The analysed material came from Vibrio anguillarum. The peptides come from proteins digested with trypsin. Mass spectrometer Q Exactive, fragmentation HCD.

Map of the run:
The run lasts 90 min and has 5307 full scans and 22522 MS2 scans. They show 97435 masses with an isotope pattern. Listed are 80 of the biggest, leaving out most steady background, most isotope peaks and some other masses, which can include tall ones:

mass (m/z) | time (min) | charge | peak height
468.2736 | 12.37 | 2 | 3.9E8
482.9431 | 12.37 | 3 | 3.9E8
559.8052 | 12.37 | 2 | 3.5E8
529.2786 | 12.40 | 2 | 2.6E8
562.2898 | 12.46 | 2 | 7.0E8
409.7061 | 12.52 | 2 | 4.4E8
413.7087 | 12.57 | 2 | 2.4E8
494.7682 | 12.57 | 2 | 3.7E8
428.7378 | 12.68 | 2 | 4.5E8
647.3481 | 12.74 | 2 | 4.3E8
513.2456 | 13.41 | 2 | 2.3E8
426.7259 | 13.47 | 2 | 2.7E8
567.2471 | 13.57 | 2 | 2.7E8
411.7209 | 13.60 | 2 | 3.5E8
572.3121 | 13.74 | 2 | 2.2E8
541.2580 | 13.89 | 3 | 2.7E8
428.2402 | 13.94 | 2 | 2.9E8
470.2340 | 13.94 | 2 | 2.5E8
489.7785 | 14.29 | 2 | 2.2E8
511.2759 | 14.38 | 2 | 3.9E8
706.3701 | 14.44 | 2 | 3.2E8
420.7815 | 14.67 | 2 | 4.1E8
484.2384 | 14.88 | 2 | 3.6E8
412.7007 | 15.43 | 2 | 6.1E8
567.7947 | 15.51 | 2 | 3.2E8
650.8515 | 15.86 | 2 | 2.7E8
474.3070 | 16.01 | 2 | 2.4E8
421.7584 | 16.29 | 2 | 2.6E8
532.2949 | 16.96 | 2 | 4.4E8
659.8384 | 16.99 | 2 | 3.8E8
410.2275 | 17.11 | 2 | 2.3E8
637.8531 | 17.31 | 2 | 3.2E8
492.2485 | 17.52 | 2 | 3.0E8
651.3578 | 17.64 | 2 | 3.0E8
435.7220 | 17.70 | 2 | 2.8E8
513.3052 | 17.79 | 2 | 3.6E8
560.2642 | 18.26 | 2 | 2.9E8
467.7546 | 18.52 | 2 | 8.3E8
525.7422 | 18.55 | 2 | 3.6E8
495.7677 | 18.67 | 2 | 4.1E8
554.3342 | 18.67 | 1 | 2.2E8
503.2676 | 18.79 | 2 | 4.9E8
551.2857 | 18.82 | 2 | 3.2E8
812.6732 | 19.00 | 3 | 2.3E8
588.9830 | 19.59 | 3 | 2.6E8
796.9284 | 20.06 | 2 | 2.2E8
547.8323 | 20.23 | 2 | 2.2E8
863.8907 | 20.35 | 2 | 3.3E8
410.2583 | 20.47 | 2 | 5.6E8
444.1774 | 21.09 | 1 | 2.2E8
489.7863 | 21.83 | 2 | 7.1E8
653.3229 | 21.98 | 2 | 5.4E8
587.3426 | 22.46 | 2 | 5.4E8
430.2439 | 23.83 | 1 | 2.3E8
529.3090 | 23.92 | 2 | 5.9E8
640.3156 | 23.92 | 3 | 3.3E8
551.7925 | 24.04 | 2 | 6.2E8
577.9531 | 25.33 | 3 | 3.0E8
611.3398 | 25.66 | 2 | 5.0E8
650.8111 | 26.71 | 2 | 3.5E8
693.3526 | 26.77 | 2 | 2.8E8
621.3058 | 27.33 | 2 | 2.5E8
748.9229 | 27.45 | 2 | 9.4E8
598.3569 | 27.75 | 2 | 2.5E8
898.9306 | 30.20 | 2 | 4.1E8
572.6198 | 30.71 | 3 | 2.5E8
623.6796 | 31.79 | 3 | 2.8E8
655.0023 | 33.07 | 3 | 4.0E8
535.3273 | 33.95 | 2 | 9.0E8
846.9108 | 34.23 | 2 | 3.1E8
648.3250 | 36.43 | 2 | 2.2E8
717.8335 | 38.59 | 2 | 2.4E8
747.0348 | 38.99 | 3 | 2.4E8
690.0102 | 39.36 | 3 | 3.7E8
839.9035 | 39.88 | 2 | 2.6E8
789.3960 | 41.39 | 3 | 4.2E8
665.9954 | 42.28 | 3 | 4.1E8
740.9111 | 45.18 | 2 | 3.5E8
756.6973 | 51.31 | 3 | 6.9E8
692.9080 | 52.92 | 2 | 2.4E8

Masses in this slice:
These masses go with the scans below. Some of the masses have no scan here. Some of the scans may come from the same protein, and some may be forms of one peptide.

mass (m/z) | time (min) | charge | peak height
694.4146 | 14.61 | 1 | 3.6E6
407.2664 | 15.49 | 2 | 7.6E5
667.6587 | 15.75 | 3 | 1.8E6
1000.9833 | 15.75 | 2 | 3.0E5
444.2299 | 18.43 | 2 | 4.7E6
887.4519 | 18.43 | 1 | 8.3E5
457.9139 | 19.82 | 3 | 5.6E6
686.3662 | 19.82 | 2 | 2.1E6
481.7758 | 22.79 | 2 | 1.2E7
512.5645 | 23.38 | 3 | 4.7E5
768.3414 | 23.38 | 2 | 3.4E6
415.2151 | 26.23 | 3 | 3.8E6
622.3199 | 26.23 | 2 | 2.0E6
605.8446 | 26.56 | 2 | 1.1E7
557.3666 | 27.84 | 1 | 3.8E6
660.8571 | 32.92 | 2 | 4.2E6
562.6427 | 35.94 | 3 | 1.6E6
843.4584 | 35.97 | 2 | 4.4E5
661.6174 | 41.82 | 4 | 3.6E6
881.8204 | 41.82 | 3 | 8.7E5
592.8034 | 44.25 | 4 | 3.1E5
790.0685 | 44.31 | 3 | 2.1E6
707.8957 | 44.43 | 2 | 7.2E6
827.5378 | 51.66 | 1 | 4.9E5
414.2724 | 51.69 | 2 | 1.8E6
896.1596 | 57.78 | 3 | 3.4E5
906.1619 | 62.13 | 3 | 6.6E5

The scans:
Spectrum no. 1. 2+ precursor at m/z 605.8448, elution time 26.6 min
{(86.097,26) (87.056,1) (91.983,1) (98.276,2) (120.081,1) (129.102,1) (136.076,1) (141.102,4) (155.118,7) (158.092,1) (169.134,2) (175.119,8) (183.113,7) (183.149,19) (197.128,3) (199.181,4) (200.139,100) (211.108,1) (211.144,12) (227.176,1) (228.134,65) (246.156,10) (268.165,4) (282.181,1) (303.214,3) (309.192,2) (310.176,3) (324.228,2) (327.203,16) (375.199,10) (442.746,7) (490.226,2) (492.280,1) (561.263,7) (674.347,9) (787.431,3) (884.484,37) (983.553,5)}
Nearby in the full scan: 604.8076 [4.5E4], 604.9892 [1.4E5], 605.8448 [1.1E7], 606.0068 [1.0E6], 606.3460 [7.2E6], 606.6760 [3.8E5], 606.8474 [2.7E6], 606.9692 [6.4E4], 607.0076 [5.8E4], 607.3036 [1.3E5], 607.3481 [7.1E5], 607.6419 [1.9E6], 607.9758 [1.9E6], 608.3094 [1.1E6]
Explained peaks: 175.12 y1+, 246.16 y2+, 375.20 y3+, 490.23 y4+, 561.26 y5+, 674.35 y6+, 787.43 y7+, 884.48 y8+, 442.75 y8++, 983.55 y9+, 492.28 y9++, 228.13 b2+, 327.20 b3+, 158.09 y1-NH3+, 211.11 b2-NH3+, 309.19 b3-H2O+, 310.18 b3-NH3+, 87.06 a1+, 200.14 a2+, 169.13 internal VP-CO, 183.15 internal PI-CO, 197.13 internal VP, 199.18 internal II-CO, 211.14 internal PI, 227.18 internal II, 324.23 internal PII, 86.10 imm L/I
Proposed sequence: NIVPIIADEAR
Estimated probability: 99%
Source protein: Pyruvate dehydrogenase E1 component (aceE, A0A289G9Q7)

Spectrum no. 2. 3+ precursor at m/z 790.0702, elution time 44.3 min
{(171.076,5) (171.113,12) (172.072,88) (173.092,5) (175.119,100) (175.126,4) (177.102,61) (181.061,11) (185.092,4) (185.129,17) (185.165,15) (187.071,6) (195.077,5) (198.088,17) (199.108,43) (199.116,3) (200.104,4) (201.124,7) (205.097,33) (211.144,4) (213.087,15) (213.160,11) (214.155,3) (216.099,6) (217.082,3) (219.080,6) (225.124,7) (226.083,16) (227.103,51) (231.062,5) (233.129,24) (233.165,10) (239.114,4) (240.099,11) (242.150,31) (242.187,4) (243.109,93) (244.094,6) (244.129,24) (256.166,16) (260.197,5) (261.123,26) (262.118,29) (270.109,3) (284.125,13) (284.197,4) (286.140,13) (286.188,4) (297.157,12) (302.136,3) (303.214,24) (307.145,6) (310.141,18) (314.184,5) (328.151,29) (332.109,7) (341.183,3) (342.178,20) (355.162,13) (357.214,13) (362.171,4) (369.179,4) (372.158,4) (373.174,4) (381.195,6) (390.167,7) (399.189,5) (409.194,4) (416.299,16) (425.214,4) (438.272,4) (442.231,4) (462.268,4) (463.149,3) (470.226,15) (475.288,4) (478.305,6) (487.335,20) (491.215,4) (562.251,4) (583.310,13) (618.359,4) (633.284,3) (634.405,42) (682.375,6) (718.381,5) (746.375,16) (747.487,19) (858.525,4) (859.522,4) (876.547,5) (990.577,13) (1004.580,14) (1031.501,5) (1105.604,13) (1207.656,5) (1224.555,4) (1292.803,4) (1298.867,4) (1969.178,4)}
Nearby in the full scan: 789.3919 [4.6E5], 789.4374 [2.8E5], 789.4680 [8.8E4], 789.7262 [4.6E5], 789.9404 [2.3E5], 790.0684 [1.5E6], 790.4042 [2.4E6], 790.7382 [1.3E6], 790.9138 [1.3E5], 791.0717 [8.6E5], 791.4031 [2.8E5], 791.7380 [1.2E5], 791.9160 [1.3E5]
Explained peaks: 175.12 y1+, 303.21 y2+, 416.30 y3+, 487.34 y4+, 634.41 y5+, 747.49 y6+, 438.27 y7++, 990.58 y8+, 1105.60 y9+, 261.12 b2+, 390.17 b3+, 491.22 b4+, 562.25 b5+, 633.28 b6+, 746.38 b7+, 1031.50 b10+, 286.19 y2-NH3+, 858.53 y7-NH3+, 372.16 b3-H2O+, 233.13 a2+, 362.17 a3+, 718.38 a7+, 244.13 internal TAA, 256.17 internal AAL, 284.13 internal ETA-H2O, 284.20 internal ALV, 286.14 internal VAD, 302.14 internal ETA, 310.14 internal PET-H2O, 328.15 internal PET, 332.11 internal TDD, 357.21 internal TAAL, 373.17 internal ETAA, 399.19 internal PETA, 463.15 internal DMTD, 470.23 internal PETAA, 583.31 internal PETAAL
Proposed sequence: YPETAALVADMTDDQIFALKR
Estimated probability: 99%
Source protein: Pyruvate dehydrogenase E1 component (aceE, A0A289G9Q7)

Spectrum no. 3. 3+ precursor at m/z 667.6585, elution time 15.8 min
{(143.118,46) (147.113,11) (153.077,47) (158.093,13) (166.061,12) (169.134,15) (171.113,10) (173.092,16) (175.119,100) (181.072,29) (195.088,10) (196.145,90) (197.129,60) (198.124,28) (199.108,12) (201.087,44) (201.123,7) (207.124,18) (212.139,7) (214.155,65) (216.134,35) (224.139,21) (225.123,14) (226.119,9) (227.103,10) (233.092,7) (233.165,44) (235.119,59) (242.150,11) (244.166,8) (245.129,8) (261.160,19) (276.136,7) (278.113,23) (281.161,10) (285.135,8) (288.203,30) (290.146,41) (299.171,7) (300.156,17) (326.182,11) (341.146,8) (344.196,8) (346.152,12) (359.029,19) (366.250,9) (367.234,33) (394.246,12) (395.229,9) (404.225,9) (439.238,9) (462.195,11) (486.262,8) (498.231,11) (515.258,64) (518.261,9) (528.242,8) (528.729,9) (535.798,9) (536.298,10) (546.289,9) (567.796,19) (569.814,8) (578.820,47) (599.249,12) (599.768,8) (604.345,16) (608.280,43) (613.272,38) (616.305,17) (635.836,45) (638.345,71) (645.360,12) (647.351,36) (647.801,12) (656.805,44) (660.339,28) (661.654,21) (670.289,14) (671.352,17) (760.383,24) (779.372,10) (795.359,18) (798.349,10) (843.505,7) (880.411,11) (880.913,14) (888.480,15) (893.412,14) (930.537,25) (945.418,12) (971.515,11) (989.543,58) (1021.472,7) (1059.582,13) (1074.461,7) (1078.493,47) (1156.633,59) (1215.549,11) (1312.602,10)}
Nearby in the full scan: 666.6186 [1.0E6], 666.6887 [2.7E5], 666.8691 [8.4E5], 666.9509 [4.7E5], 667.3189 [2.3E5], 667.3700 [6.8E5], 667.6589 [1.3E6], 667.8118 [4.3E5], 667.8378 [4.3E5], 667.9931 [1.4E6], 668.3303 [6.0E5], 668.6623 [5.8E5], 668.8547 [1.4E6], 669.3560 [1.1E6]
Explained peaks: 175.12 y1+, 290.15 y2+, 515.26 y4+, 616.31 y5+, 779.37 y6+, 893.41 y7+, 1021.47 y8+, 1078.49 y9+, 1215.55 y10+, 608.28 y10++, 1312.60 y11+, 656.81 y11++, 795.36 y13++, 880.41 y15++, 242.15 b2+, 299.17 b3+, 158.09 y1-NH3+, 498.23 y4-NH3+, 599.77 y10-NH3++, 647.80 y11-H2O++, 224.14 b2-H2O+, 225.12 b2-NH3+, 281.16 b3-H2O+, 394.25 b4-H2O+, 395.23 b4-NH3+, 671.35 b6-H2O+, 214.16 a2+, 661.65 parent-H2O+++, 341.15 internal PQD, 880.91 y15++ isotope
Proposed sequence: QIGIYNPHGQNYTPQDR
Estimated probability: 99%
Source protein: Pyruvate dehydrogenase E1 component (aceE, A0A289G9Q7)

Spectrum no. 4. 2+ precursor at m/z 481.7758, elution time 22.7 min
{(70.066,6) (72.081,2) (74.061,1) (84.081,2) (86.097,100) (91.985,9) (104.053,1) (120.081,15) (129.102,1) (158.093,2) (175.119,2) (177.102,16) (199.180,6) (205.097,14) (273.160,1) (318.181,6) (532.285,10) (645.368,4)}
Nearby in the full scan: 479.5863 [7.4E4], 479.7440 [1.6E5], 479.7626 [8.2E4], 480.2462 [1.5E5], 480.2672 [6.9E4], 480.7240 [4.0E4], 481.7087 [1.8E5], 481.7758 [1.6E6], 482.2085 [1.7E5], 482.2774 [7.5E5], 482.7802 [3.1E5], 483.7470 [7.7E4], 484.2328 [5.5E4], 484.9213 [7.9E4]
Explained peaks: 175.12 y1+, 532.29 y6+, 645.37 y7+, 205.10 b2+, 318.18 b3+, 158.09 y1-NH3+, 177.10 a2+, 74.06 imm T, 86.10 imm L/I, 120.08 imm F
Proposed sequence: GFLLGATAGR
Estimated probability: 75%
Source protein: Pyruvate dehydrogenase E1 component (aceE, A0A289G9Q7), if the peptide is right

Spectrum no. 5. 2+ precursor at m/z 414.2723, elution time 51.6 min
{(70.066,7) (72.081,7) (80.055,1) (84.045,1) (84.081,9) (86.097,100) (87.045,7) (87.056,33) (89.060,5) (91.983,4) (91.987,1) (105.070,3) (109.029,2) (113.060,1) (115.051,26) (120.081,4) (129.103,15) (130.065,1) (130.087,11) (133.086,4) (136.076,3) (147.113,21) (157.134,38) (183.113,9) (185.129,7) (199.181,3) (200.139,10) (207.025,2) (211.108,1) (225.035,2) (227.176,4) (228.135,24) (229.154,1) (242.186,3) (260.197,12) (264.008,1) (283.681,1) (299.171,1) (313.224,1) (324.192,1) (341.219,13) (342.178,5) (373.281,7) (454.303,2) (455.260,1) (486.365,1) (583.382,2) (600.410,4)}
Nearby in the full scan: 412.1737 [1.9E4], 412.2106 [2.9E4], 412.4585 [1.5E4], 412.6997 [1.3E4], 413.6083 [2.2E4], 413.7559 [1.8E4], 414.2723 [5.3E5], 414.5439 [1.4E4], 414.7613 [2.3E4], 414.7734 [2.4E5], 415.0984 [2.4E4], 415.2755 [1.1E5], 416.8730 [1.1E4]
Explained peaks: 147.11 y1+, 260.20 y2+, 373.28 y3+, 486.37 y4+, 600.41 y5+, 115.05 b1+, 228.14 b2+, 342.18 b3+, 455.26 b4+, 129.10 y1-H2O+, 130.09 y1-NH3+, 242.19 y2-H2O+, 583.38 y5-NH3+, 87.06 a1+, 200.14 a2+, 199.18 internal IL-CO, 227.18 internal IL, 341.22 internal LNI, 454.30 internal LNIL, 84.08 imm K-NH3, 86.10 imm L/I
Proposed sequence: [Carbamyl]-ALNILLK
Estimated probability: 85%
Source protein: Pyruvate dehydrogenase E1 component (aceE, A0A289G9Q7)

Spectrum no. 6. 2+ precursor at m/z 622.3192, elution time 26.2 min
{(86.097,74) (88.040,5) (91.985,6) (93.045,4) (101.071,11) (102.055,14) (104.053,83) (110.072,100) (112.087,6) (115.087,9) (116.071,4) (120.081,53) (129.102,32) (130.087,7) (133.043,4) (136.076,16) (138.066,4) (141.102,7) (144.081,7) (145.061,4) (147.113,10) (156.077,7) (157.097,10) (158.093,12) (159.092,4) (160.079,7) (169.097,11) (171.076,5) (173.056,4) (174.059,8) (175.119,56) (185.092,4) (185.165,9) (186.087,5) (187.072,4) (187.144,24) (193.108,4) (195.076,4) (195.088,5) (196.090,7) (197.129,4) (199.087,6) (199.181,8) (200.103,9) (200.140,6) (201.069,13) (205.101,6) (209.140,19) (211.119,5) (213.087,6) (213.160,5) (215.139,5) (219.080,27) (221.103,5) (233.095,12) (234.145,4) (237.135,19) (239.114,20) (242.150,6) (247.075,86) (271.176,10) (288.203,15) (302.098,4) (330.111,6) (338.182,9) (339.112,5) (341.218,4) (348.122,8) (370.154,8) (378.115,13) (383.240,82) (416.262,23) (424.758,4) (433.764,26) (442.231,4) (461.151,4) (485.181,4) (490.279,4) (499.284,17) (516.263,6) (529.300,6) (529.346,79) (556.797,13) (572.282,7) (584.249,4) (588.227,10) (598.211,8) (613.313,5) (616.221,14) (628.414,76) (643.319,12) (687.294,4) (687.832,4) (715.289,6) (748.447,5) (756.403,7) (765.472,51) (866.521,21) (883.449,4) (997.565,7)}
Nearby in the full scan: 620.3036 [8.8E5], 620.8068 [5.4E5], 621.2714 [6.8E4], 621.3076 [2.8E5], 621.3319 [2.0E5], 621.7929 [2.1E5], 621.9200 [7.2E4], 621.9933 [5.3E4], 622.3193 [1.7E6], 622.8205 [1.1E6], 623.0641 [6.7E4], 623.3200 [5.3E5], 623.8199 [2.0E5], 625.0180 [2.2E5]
Explained peaks: 175.12 y1+, 288.20 y2+, 416.26 y3+, 529.35 y4+, 628.41 y5+, 765.47 y6+, 383.24 y6++, 866.52 y7+, 433.76 y7++, 997.57 y8+, 499.28 y8++, 556.80 y9++, 247.08 b2+, 378.12 b3+, 616.22 b5+, 715.29 b6+, 158.09 y1-NH3+, 271.18 y2-NH3+, 748.45 y6-NH3+, 424.76 y7-H2O++, 490.28 y8-H2O++, 461.15 b4-H2O+, 598.21 b5-H2O+, 219.08 a2+, 588.23 a5+, 687.29 a6+, 613.31 parent-H2O++, 185.17 internal VL-CO, 205.10 internal MT-CO, 209.14 internal HV-CO, 211.12 internal TH-CO, 213.16 internal VL, 221.10 internal TH-H2O, 233.10 internal MT, 237.14 internal HV, 239.11 internal TH, 242.15 internal LQ, 330.11 internal DMT-H2O, 338.18 internal THV, 341.22 internal VLQ, 348.12 internal DMT, 370.15 internal MTH, 485.18 internal DMTH, 86.10 imm L/I, 88.04 imm D, 101.07 imm Q, 104.05 imm M, 110.07 imm H, 112.09 imm R-NH3
Proposed sequence: MDMTHVLQLR
Estimated probability: 99%
Source protein: Pyruvate dehydrogenase E1 component (aceE, A0A289G9Q7)

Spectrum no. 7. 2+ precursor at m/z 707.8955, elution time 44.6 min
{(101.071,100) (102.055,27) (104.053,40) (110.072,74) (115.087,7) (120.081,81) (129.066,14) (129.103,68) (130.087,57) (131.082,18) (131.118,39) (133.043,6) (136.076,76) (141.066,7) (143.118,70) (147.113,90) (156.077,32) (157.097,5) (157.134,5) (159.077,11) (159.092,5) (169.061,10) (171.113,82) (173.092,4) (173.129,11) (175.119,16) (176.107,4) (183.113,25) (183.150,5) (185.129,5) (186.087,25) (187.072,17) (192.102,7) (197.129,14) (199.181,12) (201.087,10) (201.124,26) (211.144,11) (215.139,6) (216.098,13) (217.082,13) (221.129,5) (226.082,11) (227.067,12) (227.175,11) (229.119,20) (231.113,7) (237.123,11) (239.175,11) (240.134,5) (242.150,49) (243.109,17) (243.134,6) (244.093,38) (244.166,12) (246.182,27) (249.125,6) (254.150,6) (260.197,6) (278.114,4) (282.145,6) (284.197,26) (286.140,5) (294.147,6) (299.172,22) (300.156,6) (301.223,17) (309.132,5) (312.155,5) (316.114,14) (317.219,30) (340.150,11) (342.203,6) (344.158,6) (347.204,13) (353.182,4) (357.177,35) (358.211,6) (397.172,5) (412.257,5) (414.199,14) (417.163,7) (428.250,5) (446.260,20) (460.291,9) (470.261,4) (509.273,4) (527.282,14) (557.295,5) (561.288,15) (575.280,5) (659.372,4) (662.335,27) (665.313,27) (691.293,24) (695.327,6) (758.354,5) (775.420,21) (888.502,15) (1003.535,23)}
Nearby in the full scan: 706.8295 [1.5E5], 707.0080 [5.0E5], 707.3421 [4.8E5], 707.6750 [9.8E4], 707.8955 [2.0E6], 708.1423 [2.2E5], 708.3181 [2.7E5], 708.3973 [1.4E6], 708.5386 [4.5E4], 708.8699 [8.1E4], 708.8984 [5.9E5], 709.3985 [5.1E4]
Explained peaks: 147.11 y1+, 246.18 y2+, 317.22 y3+, 446.26 y4+, 561.29 y5+, 662.34 y6+, 775.42 y7+, 888.50 y8+, 1003.54 y9+, 171.11 b2+, 284.20 b3+, 412.26 b4+, 527.28 b5+, 129.10 y1-H2O+, 130.09 y1-NH3+, 428.25 y4-H2O+, 557.30 y10-H2O++, 509.27 b5-H2O+, 143.12 a2+, 282.15 internal EAV-H2O, 299.17 internal GLQ, 300.16 internal EAV, 316.11 internal DEA, 342.20 internal DLL, 357.18 internal LQD, 414.20 internal GLQD, 417.16 internal TDEA, 470.26 internal LQDL, 101.07 imm Q, 102.06 imm E
Proposed sequence: LGLQDLLTDEAVK
Estimated probability: 99%
Source protein: Pyruvate dehydrogenase E1 component (aceE, A0A289G9Q7)

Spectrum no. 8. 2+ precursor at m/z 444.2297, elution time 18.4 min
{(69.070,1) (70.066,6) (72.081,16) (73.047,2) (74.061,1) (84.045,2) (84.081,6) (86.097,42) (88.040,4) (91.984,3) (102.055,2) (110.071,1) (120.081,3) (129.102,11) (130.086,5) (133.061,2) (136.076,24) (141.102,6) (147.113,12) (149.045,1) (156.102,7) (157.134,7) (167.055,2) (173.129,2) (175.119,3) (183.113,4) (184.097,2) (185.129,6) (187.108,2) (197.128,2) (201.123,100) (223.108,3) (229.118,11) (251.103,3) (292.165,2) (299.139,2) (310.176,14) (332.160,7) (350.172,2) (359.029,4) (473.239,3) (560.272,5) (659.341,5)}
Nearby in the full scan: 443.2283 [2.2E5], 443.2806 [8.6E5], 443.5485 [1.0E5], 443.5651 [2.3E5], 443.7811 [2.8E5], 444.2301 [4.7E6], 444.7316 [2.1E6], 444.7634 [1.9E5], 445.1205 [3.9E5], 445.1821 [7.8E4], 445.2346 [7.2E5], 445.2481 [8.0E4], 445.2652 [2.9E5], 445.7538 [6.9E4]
Explained peaks: 147.11 y1+, 310.18 y2+, 473.24 y3+, 560.27 y4+, 659.34 y5+, 229.12 b2+, 129.10 y1-H2O+, 130.09 y1-NH3+, 292.17 y2-H2O+, 88.04 a1+, 201.12 a2+, 187.11 internal VS, 223.11 internal SY-CO, 251.10 internal SY, 332.16 internal VSY-H2O, 350.17 internal VSY, 72.08 imm V, 84.08 imm K-NH3, 86.10 imm L/I, 136.08 imm Y
Proposed sequence: DIVSYYK
Estimated probability: 99%
Source protein: Pyruvate dehydrogenase E1 component (aceE, A0A289G9Q7)

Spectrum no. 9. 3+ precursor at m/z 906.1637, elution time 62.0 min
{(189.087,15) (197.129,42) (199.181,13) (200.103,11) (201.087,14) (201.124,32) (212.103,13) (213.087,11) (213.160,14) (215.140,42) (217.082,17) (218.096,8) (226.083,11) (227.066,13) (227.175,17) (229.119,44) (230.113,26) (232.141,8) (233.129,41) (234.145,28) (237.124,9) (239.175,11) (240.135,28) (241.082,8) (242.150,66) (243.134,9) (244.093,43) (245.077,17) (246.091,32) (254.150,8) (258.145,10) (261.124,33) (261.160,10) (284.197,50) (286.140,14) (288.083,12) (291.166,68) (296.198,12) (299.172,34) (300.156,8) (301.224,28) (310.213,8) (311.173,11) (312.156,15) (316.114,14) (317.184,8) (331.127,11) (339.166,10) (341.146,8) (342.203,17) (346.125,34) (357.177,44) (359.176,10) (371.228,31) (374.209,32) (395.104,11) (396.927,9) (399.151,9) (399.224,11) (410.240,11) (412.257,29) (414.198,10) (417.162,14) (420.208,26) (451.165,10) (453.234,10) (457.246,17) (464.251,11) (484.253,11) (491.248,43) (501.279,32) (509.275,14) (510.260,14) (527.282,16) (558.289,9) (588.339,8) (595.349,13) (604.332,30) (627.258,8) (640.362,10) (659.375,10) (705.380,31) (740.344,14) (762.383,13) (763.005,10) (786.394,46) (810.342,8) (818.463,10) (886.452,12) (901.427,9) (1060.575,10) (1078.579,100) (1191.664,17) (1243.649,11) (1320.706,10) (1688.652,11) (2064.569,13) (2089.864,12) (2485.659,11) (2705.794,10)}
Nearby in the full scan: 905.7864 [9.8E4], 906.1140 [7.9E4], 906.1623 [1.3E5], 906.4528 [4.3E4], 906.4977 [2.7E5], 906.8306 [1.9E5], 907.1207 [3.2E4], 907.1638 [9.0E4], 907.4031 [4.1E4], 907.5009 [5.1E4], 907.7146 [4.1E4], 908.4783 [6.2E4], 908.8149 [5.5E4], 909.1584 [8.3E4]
Compared with scan 7, the neutral mass is about 1301.69 Da heavier. The peaks in common include scan 7's b3+, b4+ and b5+.
Explained peaks: 234.15 y2+, 291.17 y3+, 420.21 y4+, 491.25 y5+, 604.33 y6+, 705.38 y7+, 818.46 y8+, 1078.58 y10+, 1191.66 y11+, 1320.71 y12+, 284.20 b3+, 412.26 b4+, 527.28 b5+, 640.36 b6+, 237.12 y5-H2O++, 1060.58 y10-H2O+, 509.28 b5-H2O+, 510.26 b5-NH3+, 299.17 internal GLQ, 300.16 internal EAV, 316.11 internal DEA, 342.20 internal DLL, 346.13 internal TDE, 357.18 internal LQD, 371.23 internal KEL, 374.21 internal LPY, 414.20 internal GLQD, 417.16 internal TDEA, 588.34 internal PYLTL, 659.38 internal PYLTLA
Proposed sequence: LGLQDLLTDEAVKELPYLTLAEGSK
Estimated probability: 99%
Source protein: Pyruvate dehydrogenase E1 component (aceE, A0A289G9Q7)

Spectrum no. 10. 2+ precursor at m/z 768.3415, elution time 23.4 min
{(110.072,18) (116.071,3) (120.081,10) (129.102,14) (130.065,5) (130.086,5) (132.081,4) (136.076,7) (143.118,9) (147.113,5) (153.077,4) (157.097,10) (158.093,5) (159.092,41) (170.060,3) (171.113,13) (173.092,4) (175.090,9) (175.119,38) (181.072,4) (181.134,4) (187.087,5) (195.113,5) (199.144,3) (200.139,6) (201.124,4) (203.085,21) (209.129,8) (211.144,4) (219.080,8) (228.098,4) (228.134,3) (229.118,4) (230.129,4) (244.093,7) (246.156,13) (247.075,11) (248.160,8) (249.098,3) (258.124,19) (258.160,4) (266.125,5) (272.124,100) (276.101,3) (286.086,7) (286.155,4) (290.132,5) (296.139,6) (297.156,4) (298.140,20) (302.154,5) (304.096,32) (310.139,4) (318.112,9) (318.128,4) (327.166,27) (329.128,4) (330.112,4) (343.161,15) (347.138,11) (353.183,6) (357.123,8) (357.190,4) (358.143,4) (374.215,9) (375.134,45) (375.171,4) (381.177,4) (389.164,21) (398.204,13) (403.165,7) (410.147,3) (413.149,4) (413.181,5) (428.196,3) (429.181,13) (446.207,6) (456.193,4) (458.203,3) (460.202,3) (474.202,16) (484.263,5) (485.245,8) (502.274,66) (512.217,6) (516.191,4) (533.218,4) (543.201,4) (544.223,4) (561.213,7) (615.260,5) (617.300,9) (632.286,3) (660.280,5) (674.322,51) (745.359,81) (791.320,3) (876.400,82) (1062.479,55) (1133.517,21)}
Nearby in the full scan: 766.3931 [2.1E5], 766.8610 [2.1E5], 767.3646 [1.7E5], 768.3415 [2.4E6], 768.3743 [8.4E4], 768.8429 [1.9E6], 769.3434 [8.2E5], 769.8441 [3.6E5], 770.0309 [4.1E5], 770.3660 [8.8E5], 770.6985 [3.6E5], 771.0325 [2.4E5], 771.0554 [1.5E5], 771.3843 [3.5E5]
Explained peaks: 175.12 y1+, 246.16 y2+, 374.22 y3+, 502.27 y4+, 617.30 y5+, 674.32 y6+, 745.36 y7+, 876.40 y8+, 1062.48 y9+, 1133.52 y10+, 157.10 b2+, 272.12 b3+, 403.17 b4+, 474.20 b5+, 660.28 b6+, 791.32 b7+, 158.09 y1-NH3+, 357.19 y3-NH3+, 484.26 y4-H2O+, 485.25 y4-NH3+, 456.19 b5-H2O+, 129.10 a2+, 375.17 a4+, 446.21 a5+, 632.29 a6+, 175.09 internal MA-CO, 203.09 internal MA, 219.08 internal DM-CO, 230.13 internal AW-CO, 244.09 internal DQ, 247.08 internal DM, 258.12 internal AW, 290.13 internal WM-CO, 304.10 internal GDM, 318.11 internal DMA, 318.13 internal WM, 375.13 internal GDMA, 389.16 internal MAW, 460.20 internal AWMA, 159.09 imm W
Proposed sequence: VGDMAWMAGDQQAR
Estimated probability: 99%
Source protein: Pyruvate dehydrogenase E1 component (aceE, A0A289G9Q7)

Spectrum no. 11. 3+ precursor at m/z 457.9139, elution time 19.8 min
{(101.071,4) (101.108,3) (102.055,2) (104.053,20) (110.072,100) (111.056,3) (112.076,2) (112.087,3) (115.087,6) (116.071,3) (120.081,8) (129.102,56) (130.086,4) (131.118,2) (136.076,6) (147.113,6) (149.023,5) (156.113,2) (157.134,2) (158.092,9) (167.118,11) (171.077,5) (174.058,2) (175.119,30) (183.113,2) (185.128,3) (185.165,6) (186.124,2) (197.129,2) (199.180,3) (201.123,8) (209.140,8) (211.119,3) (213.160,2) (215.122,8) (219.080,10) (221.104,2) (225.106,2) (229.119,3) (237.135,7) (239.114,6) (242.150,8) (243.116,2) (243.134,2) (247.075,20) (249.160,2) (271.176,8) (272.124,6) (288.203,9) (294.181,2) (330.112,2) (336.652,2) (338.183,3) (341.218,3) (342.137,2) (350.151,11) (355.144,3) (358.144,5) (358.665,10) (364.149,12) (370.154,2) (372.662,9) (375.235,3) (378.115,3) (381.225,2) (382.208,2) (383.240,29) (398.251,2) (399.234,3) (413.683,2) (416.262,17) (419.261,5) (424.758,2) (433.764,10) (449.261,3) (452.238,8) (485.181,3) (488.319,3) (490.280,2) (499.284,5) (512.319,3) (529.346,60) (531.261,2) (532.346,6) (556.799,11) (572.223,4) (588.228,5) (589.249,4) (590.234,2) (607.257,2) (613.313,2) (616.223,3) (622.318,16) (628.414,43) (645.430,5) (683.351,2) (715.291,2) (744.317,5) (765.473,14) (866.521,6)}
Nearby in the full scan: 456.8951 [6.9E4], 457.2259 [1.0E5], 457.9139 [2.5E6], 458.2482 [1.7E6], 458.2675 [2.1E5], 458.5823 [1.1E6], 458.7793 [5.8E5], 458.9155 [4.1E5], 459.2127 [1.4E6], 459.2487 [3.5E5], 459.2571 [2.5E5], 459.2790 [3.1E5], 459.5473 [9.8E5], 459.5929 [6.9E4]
Against scan 6, this peptide measures about 128.10 Da heavier. The peaks in common include that scan's y4+, y5+, y6+, y6++, y7+, y7++, y8++ and y9++. Shifted by that mass: that scan's b5+ to 744.32 (b6+ here).
Explained peaks: 175.12 y1+, 288.20 y2+, 416.26 y3+, 529.35 y4+, 628.41 y5+, 765.47 y6+, 383.24 y6++, 866.52 y7+, 433.76 y7++, 499.28 y8++, 556.80 y9++, 622.32 y10++, 607.26 b5+, 744.32 b6+, 372.66 b6++, 158.09 y1-NH3+, 271.18 y2-NH3+, 398.25 y3-H2O+, 399.23 y3-NH3+, 512.32 y4-NH3+, 424.76 y7-H2O++, 490.28 y8-H2O++, 613.31 y10-H2O++, 243.12 b2-NH3+, 358.14 b3-NH3+, 589.25 b5-H2O+, 590.23 b5-NH3+, 364.15 b6-NH3++, 413.68 b7-NH3++, 101.11 a1+, 452.24 parent-NH3+++, 185.17 internal VL-CO, 209.14 internal HV-CO, 211.12 internal TH-CO, 213.16 internal VL, 219.08 internal MD-CO, 221.10 internal TH-H2O, 237.14 internal HV, 239.11 internal TH, 242.15 internal LQ, 247.08 internal MD, 338.18 internal THV, 341.22 internal VLQ, 370.15 internal MTH, 378.12 internal MDM, 485.18 internal DMTH, 101.07 imm Q, 104.05 imm M, 110.07 imm H, 112.09 imm R-NH3
Proposed sequence: KMDMTHVLQLR
Estimated probability: 99%
Source protein: Pyruvate dehydrogenase E1 component (aceE, A0A289G9Q7)

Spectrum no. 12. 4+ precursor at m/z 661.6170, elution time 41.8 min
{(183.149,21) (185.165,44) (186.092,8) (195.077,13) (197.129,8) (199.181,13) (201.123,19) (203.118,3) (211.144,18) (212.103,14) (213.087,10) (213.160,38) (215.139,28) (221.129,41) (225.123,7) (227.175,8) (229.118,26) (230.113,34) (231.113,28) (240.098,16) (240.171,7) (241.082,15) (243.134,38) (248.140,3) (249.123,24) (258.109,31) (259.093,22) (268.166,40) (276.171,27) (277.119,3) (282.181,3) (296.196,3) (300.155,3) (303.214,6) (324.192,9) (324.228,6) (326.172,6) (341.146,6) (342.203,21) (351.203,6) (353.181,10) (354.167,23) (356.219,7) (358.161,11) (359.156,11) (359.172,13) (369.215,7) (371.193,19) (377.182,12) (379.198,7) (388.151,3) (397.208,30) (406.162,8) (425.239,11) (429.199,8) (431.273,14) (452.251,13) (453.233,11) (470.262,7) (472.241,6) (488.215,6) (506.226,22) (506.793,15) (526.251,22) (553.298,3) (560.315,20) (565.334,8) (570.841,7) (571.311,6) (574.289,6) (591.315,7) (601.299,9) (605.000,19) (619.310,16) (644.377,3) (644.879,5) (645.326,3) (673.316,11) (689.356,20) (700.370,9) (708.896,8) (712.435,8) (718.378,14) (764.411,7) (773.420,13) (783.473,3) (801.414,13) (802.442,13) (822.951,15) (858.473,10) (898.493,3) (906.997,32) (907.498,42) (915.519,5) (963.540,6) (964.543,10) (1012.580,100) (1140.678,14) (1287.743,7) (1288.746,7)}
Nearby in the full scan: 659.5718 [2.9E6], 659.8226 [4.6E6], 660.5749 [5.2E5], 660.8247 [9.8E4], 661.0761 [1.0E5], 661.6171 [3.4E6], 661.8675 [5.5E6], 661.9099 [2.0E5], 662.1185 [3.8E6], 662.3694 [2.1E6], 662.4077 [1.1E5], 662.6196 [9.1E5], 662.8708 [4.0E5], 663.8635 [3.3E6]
Explained peaks: 303.21 y2+, 431.27 y3+, 560.32 y4+, 689.36 y5+, 802.44 y6+, 915.52 y7+, 1012.58 y8+, 506.79 y8++, 1140.68 y9+, 570.84 y9++, 1287.74 y10+, 644.38 y10++, 708.90 y11++, 773.42 y12++, 822.95 y13++, 858.47 y14++, 907.00 y15++, 605.00 y15+++, 963.54 y16++, 249.12 b2+, 377.18 b3+, 506.23 b4+, 619.31 b5+, 718.38 b6+, 898.49 y7-NH3+, 764.41 y12-H2O++, 231.11 b2-H2O+, 359.17 b3-H2O+, 488.22 b4-H2O+, 601.30 b5-H2O+, 700.37 b6-H2O+, 221.13 a2+, 591.32 a5+, 268.17 internal PAV, 282.18 internal IPA, 300.16 internal AVE, 324.19 internal ELV-H2O, 324.23 internal PLL, 341.15 internal TQE-H2O, 342.20 internal ELV, 353.18 internal QEL-H2O, 356.22 internal LLE, 358.16 internal VEE, 359.16 internal TQE, 371.19 internal QEL, 388.15 internal EEF-H2O, 397.21 internal PAVE, 406.16 internal EEF, 429.20 internal AVEE, 470.26 internal QELV, 472.24 internal TQEL, 526.25 internal PAVEE, 673.32 internal PAVEEF, 907.50 y15++ isotope, 1288.75 y10+ isotope
Proposed sequence: FTQELVIPAVEEFKPLLEEQKR
Estimated probability: 99%
Source protein: Pyruvate dehydrogenase E1 component (aceE, A0A289G9Q7)

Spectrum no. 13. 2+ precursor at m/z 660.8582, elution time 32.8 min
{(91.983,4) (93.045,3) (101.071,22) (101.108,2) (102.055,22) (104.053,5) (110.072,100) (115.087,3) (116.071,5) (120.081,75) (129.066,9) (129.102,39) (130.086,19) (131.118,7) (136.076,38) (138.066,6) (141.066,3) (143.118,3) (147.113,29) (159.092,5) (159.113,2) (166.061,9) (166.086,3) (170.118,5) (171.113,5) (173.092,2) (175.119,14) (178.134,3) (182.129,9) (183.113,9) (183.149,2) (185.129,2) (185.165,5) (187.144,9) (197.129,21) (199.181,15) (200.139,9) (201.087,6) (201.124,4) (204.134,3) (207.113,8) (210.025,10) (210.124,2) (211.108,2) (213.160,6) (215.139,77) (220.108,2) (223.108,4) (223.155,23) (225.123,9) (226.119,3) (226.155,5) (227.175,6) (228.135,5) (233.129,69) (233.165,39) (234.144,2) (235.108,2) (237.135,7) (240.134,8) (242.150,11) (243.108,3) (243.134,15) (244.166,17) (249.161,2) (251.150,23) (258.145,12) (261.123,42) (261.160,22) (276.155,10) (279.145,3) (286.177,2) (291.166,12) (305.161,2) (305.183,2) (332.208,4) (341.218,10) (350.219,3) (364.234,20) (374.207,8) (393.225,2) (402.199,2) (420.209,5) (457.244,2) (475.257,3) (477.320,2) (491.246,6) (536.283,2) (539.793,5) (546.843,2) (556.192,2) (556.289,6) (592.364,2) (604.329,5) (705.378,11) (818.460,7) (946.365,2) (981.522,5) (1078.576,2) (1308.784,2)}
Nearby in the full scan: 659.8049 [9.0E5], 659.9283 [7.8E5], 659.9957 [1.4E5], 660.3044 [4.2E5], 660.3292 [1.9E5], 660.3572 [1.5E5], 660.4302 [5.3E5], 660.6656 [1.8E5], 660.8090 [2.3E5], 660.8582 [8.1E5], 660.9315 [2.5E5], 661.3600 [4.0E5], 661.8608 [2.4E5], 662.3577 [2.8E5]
Compared with scan 9, this peptide measures about 1395.77 Da lighter. Recurring here: that scan's y2+, y3+, y4+, y5+, y6+, y7+, y8+ and y10+.
Explained peaks: 147.11 y1+, 234.14 y2+, 291.17 y3+, 420.21 y4+, 491.25 y5+, 604.33 y6+, 705.38 y7+, 818.46 y8+, 981.52 y9+, 1078.58 y10+, 539.79 y10++, 243.13 b2+, 129.10 y1-H2O+, 130.09 y1-NH3+, 402.20 y4-H2O+, 225.12 b2-H2O+, 102.06 a1+, 215.14 a2+, 286.18 internal TLA, 374.21 internal LPY, 475.26 internal PYLT, 101.11 imm K, 136.08 imm Y
Proposed sequence: ELPYLTLAEGSK
Estimated probability: 99%
Source protein: Pyruvate dehydrogenase E1 component (aceE, A0A289G9Q7)

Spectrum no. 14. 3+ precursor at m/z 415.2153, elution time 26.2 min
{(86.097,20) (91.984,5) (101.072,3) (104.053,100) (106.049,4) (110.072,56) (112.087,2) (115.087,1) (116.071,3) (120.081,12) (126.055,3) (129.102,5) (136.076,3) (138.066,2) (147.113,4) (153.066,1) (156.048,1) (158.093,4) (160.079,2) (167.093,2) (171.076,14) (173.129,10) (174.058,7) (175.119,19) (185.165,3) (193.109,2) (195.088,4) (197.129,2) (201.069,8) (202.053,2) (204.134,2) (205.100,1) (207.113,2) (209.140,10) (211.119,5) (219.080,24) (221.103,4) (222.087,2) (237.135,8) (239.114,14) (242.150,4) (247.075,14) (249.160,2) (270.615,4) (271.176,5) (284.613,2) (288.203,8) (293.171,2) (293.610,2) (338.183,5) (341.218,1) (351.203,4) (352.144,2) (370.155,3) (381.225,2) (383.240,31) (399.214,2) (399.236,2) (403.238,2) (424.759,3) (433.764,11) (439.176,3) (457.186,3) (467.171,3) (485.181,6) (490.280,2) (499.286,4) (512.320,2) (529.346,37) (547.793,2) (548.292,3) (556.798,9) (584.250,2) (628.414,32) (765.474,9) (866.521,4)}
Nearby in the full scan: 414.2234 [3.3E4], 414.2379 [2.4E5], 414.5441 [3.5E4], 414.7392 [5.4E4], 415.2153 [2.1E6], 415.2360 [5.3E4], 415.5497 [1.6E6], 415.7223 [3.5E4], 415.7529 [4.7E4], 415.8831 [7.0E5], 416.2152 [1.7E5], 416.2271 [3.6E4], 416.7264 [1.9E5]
The same neutral mass as scan 6, at another charge and at about the same time. Shared peaks include that scan's y4+, y5+, y6+, y6++, y7+, y7++, y8++ and y9++.
Explained peaks: 175.12 y1+, 288.20 y2+, 529.35 y4+, 628.41 y5+, 765.47 y6+, 383.24 y6++, 866.52 y7+, 433.76 y7++, 499.29 y8++, 556.80 y9++, 247.08 b2+, 158.09 y1-NH3+, 271.18 y2-NH3+, 399.24 y3-NH3+, 512.32 y4-NH3+, 424.76 y7-H2O++, 490.28 y8-H2O++, 547.79 y9-H2O++, 219.08 a2+, 209.14 internal HV-CO, 211.12 internal TH-CO, 221.10 internal TH-H2O, 237.14 internal HV, 239.11 internal TH, 242.15 internal LQ, 338.18 internal THV, 341.22 internal VLQ, 352.14 internal MTH-H2O, 370.16 internal MTH, 485.18 internal DMTH, 86.10 imm L/I, 101.07 imm Q, 104.05 imm M, 110.07 imm H, 112.09 imm R-NH3, 548.29 y9-H2O++ isotope
Proposed sequence: MDMTHVLQLR
Estimated probability: 99%
Source protein: Pyruvate dehydrogenase E1 component (aceE, A0A289G9Q7)

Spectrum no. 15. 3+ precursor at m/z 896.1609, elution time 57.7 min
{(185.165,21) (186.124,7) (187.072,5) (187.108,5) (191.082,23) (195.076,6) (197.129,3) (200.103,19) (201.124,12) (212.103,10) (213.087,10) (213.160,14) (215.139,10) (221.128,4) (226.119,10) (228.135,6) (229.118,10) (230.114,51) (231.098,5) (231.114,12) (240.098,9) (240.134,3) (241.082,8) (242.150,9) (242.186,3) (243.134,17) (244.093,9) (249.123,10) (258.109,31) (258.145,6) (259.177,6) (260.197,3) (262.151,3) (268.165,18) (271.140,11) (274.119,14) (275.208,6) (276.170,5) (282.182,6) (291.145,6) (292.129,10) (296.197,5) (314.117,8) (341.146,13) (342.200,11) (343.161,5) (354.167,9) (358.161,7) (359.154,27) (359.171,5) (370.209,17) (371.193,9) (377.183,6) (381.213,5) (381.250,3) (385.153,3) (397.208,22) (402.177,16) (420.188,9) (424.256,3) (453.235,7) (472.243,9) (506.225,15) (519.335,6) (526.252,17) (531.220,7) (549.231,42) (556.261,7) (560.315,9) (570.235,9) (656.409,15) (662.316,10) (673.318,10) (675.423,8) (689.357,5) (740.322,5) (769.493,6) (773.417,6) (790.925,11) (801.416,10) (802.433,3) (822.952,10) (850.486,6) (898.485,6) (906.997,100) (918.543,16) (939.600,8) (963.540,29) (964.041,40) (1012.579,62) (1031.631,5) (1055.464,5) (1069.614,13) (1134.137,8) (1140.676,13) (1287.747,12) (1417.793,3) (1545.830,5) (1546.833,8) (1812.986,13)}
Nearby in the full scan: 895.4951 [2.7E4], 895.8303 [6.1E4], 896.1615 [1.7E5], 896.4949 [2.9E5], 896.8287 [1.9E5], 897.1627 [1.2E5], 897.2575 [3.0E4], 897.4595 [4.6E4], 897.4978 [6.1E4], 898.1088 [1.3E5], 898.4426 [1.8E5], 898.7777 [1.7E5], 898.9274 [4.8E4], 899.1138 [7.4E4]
Relative to scan 12, the neutral mass is about 43.02 Da heavier. The peaks in common include scan 12's y5+, y8+, y9+, y10+, y12++, y13++, y15++ and y16++. Moved by the same mass: that scan's b5+ to 662.32.
Explained peaks: 560.32 y4+, 689.36 y5+, 1012.58 y8+, 1140.68 y9+, 1287.75 y10+, 1545.83 y12+, 773.42 y12++, 822.95 y13++, 1812.99 y15+, 907.00 y15++, 963.54 y16++, 1069.61 y18++, 1134.14 y19++, 191.08 b1+, 292.13 b2+, 420.19 b3+, 549.23 b4+, 662.32 b5+, 274.12 b2-H2O+, 402.18 b3-H2O+, 531.22 b4-H2O+, 268.17 internal PAV, 282.18 internal IPA, 341.15 internal TQE-H2O, 342.20 internal ELV, 358.16 internal VEE, 359.15 internal TQE, 371.19 internal QEL, 381.25 internal VIPA, 397.21 internal PAVE, 472.24 internal TQEL, 526.25 internal PAVEE, 673.32 internal PAVEEF, 964.04 y16++ isotope, 1546.83 y12+ isotope
Proposed sequence: [Carbamyl]-FTQELVIPAVEEFKPLLEEQKR
Estimated probability: 90%
Source protein: Pyruvate dehydrogenase E1 component (aceE, A0A289G9Q7)

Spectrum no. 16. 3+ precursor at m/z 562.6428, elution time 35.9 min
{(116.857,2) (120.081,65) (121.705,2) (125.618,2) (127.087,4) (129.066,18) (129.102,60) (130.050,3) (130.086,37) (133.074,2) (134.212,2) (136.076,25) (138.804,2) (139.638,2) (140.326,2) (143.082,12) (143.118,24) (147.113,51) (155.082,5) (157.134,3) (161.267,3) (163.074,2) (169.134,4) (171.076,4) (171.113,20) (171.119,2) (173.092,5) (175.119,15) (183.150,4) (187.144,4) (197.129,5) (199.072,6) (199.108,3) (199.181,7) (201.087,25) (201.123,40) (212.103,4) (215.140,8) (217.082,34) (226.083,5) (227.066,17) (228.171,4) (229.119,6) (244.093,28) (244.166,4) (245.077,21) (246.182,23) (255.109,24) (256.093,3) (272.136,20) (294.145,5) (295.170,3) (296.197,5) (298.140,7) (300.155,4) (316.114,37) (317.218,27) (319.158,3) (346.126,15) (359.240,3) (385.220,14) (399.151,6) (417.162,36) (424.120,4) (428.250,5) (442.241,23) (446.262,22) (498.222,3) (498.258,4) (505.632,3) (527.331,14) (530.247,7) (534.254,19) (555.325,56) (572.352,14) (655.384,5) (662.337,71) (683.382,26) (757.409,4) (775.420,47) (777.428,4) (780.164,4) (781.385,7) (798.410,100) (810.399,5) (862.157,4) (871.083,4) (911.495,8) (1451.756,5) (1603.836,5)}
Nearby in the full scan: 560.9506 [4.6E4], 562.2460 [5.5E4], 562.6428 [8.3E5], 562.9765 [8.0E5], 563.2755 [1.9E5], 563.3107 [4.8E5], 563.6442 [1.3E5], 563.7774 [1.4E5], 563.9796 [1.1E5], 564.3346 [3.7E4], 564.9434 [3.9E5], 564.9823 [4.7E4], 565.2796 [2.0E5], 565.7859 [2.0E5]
Relative to scan 7, this peptide measures about 271.13 Da heavier. The peaks in common include that scan's y1+, y2+, y3+, y4+, y6+ and y7+. Shifted by that mass: scan 7's b2+ to 442.24 (b4+ here), b3+ to 555.33 (b5+ here), b4+ to 683.38 (b6+ here), b5+ to 798.41 (b7+ here).
Explained peaks: 147.11 y1+, 246.18 y2+, 317.22 y3+, 446.26 y4+, 662.34 y6+, 775.42 y7+, 272.14 b2+, 385.22 b3+, 442.24 b4+, 555.33 b5+, 683.38 b6+, 798.41 b7+, 911.50 b8+, 129.10 y1-H2O+, 130.09 y1-NH3+, 228.17 y2-H2O+, 428.25 y4-H2O+, 757.41 y7-H2O+, 777.43 y14-NH3++, 255.11 b2-NH3+, 781.39 b7-NH3+, 527.33 a5+, 655.38 a6+, 143.12 internal LG-CO, 171.11 internal LG, 173.09 internal EA-CO, 187.14 internal LT-CO, 197.13 internal LT-H2O, 199.07 internal TD-H2O, 201.09 internal EA, 201.12 internal DL-CO, 215.14 internal LT, 217.08 internal TD, 227.07 internal DE-H2O, 229.12 internal DL, 244.09 internal QD, 245.08 internal DE, 300.16 internal EAV, 316.11 internal DEA, 346.13 internal TDE, 417.16 internal TDEA
Proposed sequence: DRLGLQDLLTDEAVK
Estimated probability: 99%
Source protein: Pyruvate dehydrogenase E1 component (aceE, A0A289G9Q7)

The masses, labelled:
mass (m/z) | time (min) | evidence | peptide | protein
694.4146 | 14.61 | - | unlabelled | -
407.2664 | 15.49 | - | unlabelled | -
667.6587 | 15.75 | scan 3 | QIGIYNPHGQNYTPQDR | aceE
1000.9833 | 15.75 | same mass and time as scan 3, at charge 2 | QIGIYNPHGQNYTPQDR | aceE
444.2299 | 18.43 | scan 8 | DIVSYYK | aceE
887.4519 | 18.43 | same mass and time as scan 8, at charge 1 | DIVSYYK | aceE
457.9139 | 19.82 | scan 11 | KMDMTHVLQLR | aceE
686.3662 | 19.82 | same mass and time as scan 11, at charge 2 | KMDMTHVLQLR | aceE
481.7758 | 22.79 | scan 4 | GFLLGATAGR (uncertain) | aceE, if the peptide is right
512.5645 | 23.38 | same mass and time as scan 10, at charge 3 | VGDMAWMAGDQQAR | aceE
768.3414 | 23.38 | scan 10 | VGDMAWMAGDQQAR | aceE
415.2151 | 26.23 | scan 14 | MDMTHVLQLR | aceE
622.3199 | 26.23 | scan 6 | MDMTHVLQLR | aceE
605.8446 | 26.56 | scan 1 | NIVPIIADEAR | aceE
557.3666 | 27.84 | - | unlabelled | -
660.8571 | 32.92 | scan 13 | ELPYLTLAEGSK | aceE
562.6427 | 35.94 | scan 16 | DRLGLQDLLTDEAVK | aceE
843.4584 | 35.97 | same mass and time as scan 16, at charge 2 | DRLGLQDLLTDEAVK | aceE
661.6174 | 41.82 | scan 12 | FTQELVIPAVEEFKPLLEEQKR | aceE
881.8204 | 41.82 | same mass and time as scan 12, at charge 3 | FTQELVIPAVEEFKPLLEEQKR | aceE
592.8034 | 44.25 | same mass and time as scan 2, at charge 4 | YPETAALVADMTDDQIFALKR | aceE
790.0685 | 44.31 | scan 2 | YPETAALVADMTDDQIFALKR | aceE
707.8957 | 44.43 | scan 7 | LGLQDLLTDEAVK | aceE
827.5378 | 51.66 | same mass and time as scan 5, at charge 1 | [Carbamyl]-ALNILLK | aceE
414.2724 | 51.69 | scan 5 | [Carbamyl]-ALNILLK | aceE
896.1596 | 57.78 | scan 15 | [Carbamyl]-FTQELVIPAVEEFKPLLEEQKR | aceE
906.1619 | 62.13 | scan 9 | LGLQDLLTDEAVKELPYLTLAEGSK | aceE

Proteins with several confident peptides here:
- Scans 1, 2, 3, 5, 6, 7, 8, 9, 10, 11, 12, 13, 14, 15 and 16: 13 peptides of Pyruvate dehydrogenase E1 component (aceE, A0A289G9Q7). These scans cover residues 340-360, 410-447, 470-491, 502-508, 515-525, 535-558 and 608-621 of its 891 residues. Scan 4 may belong here too.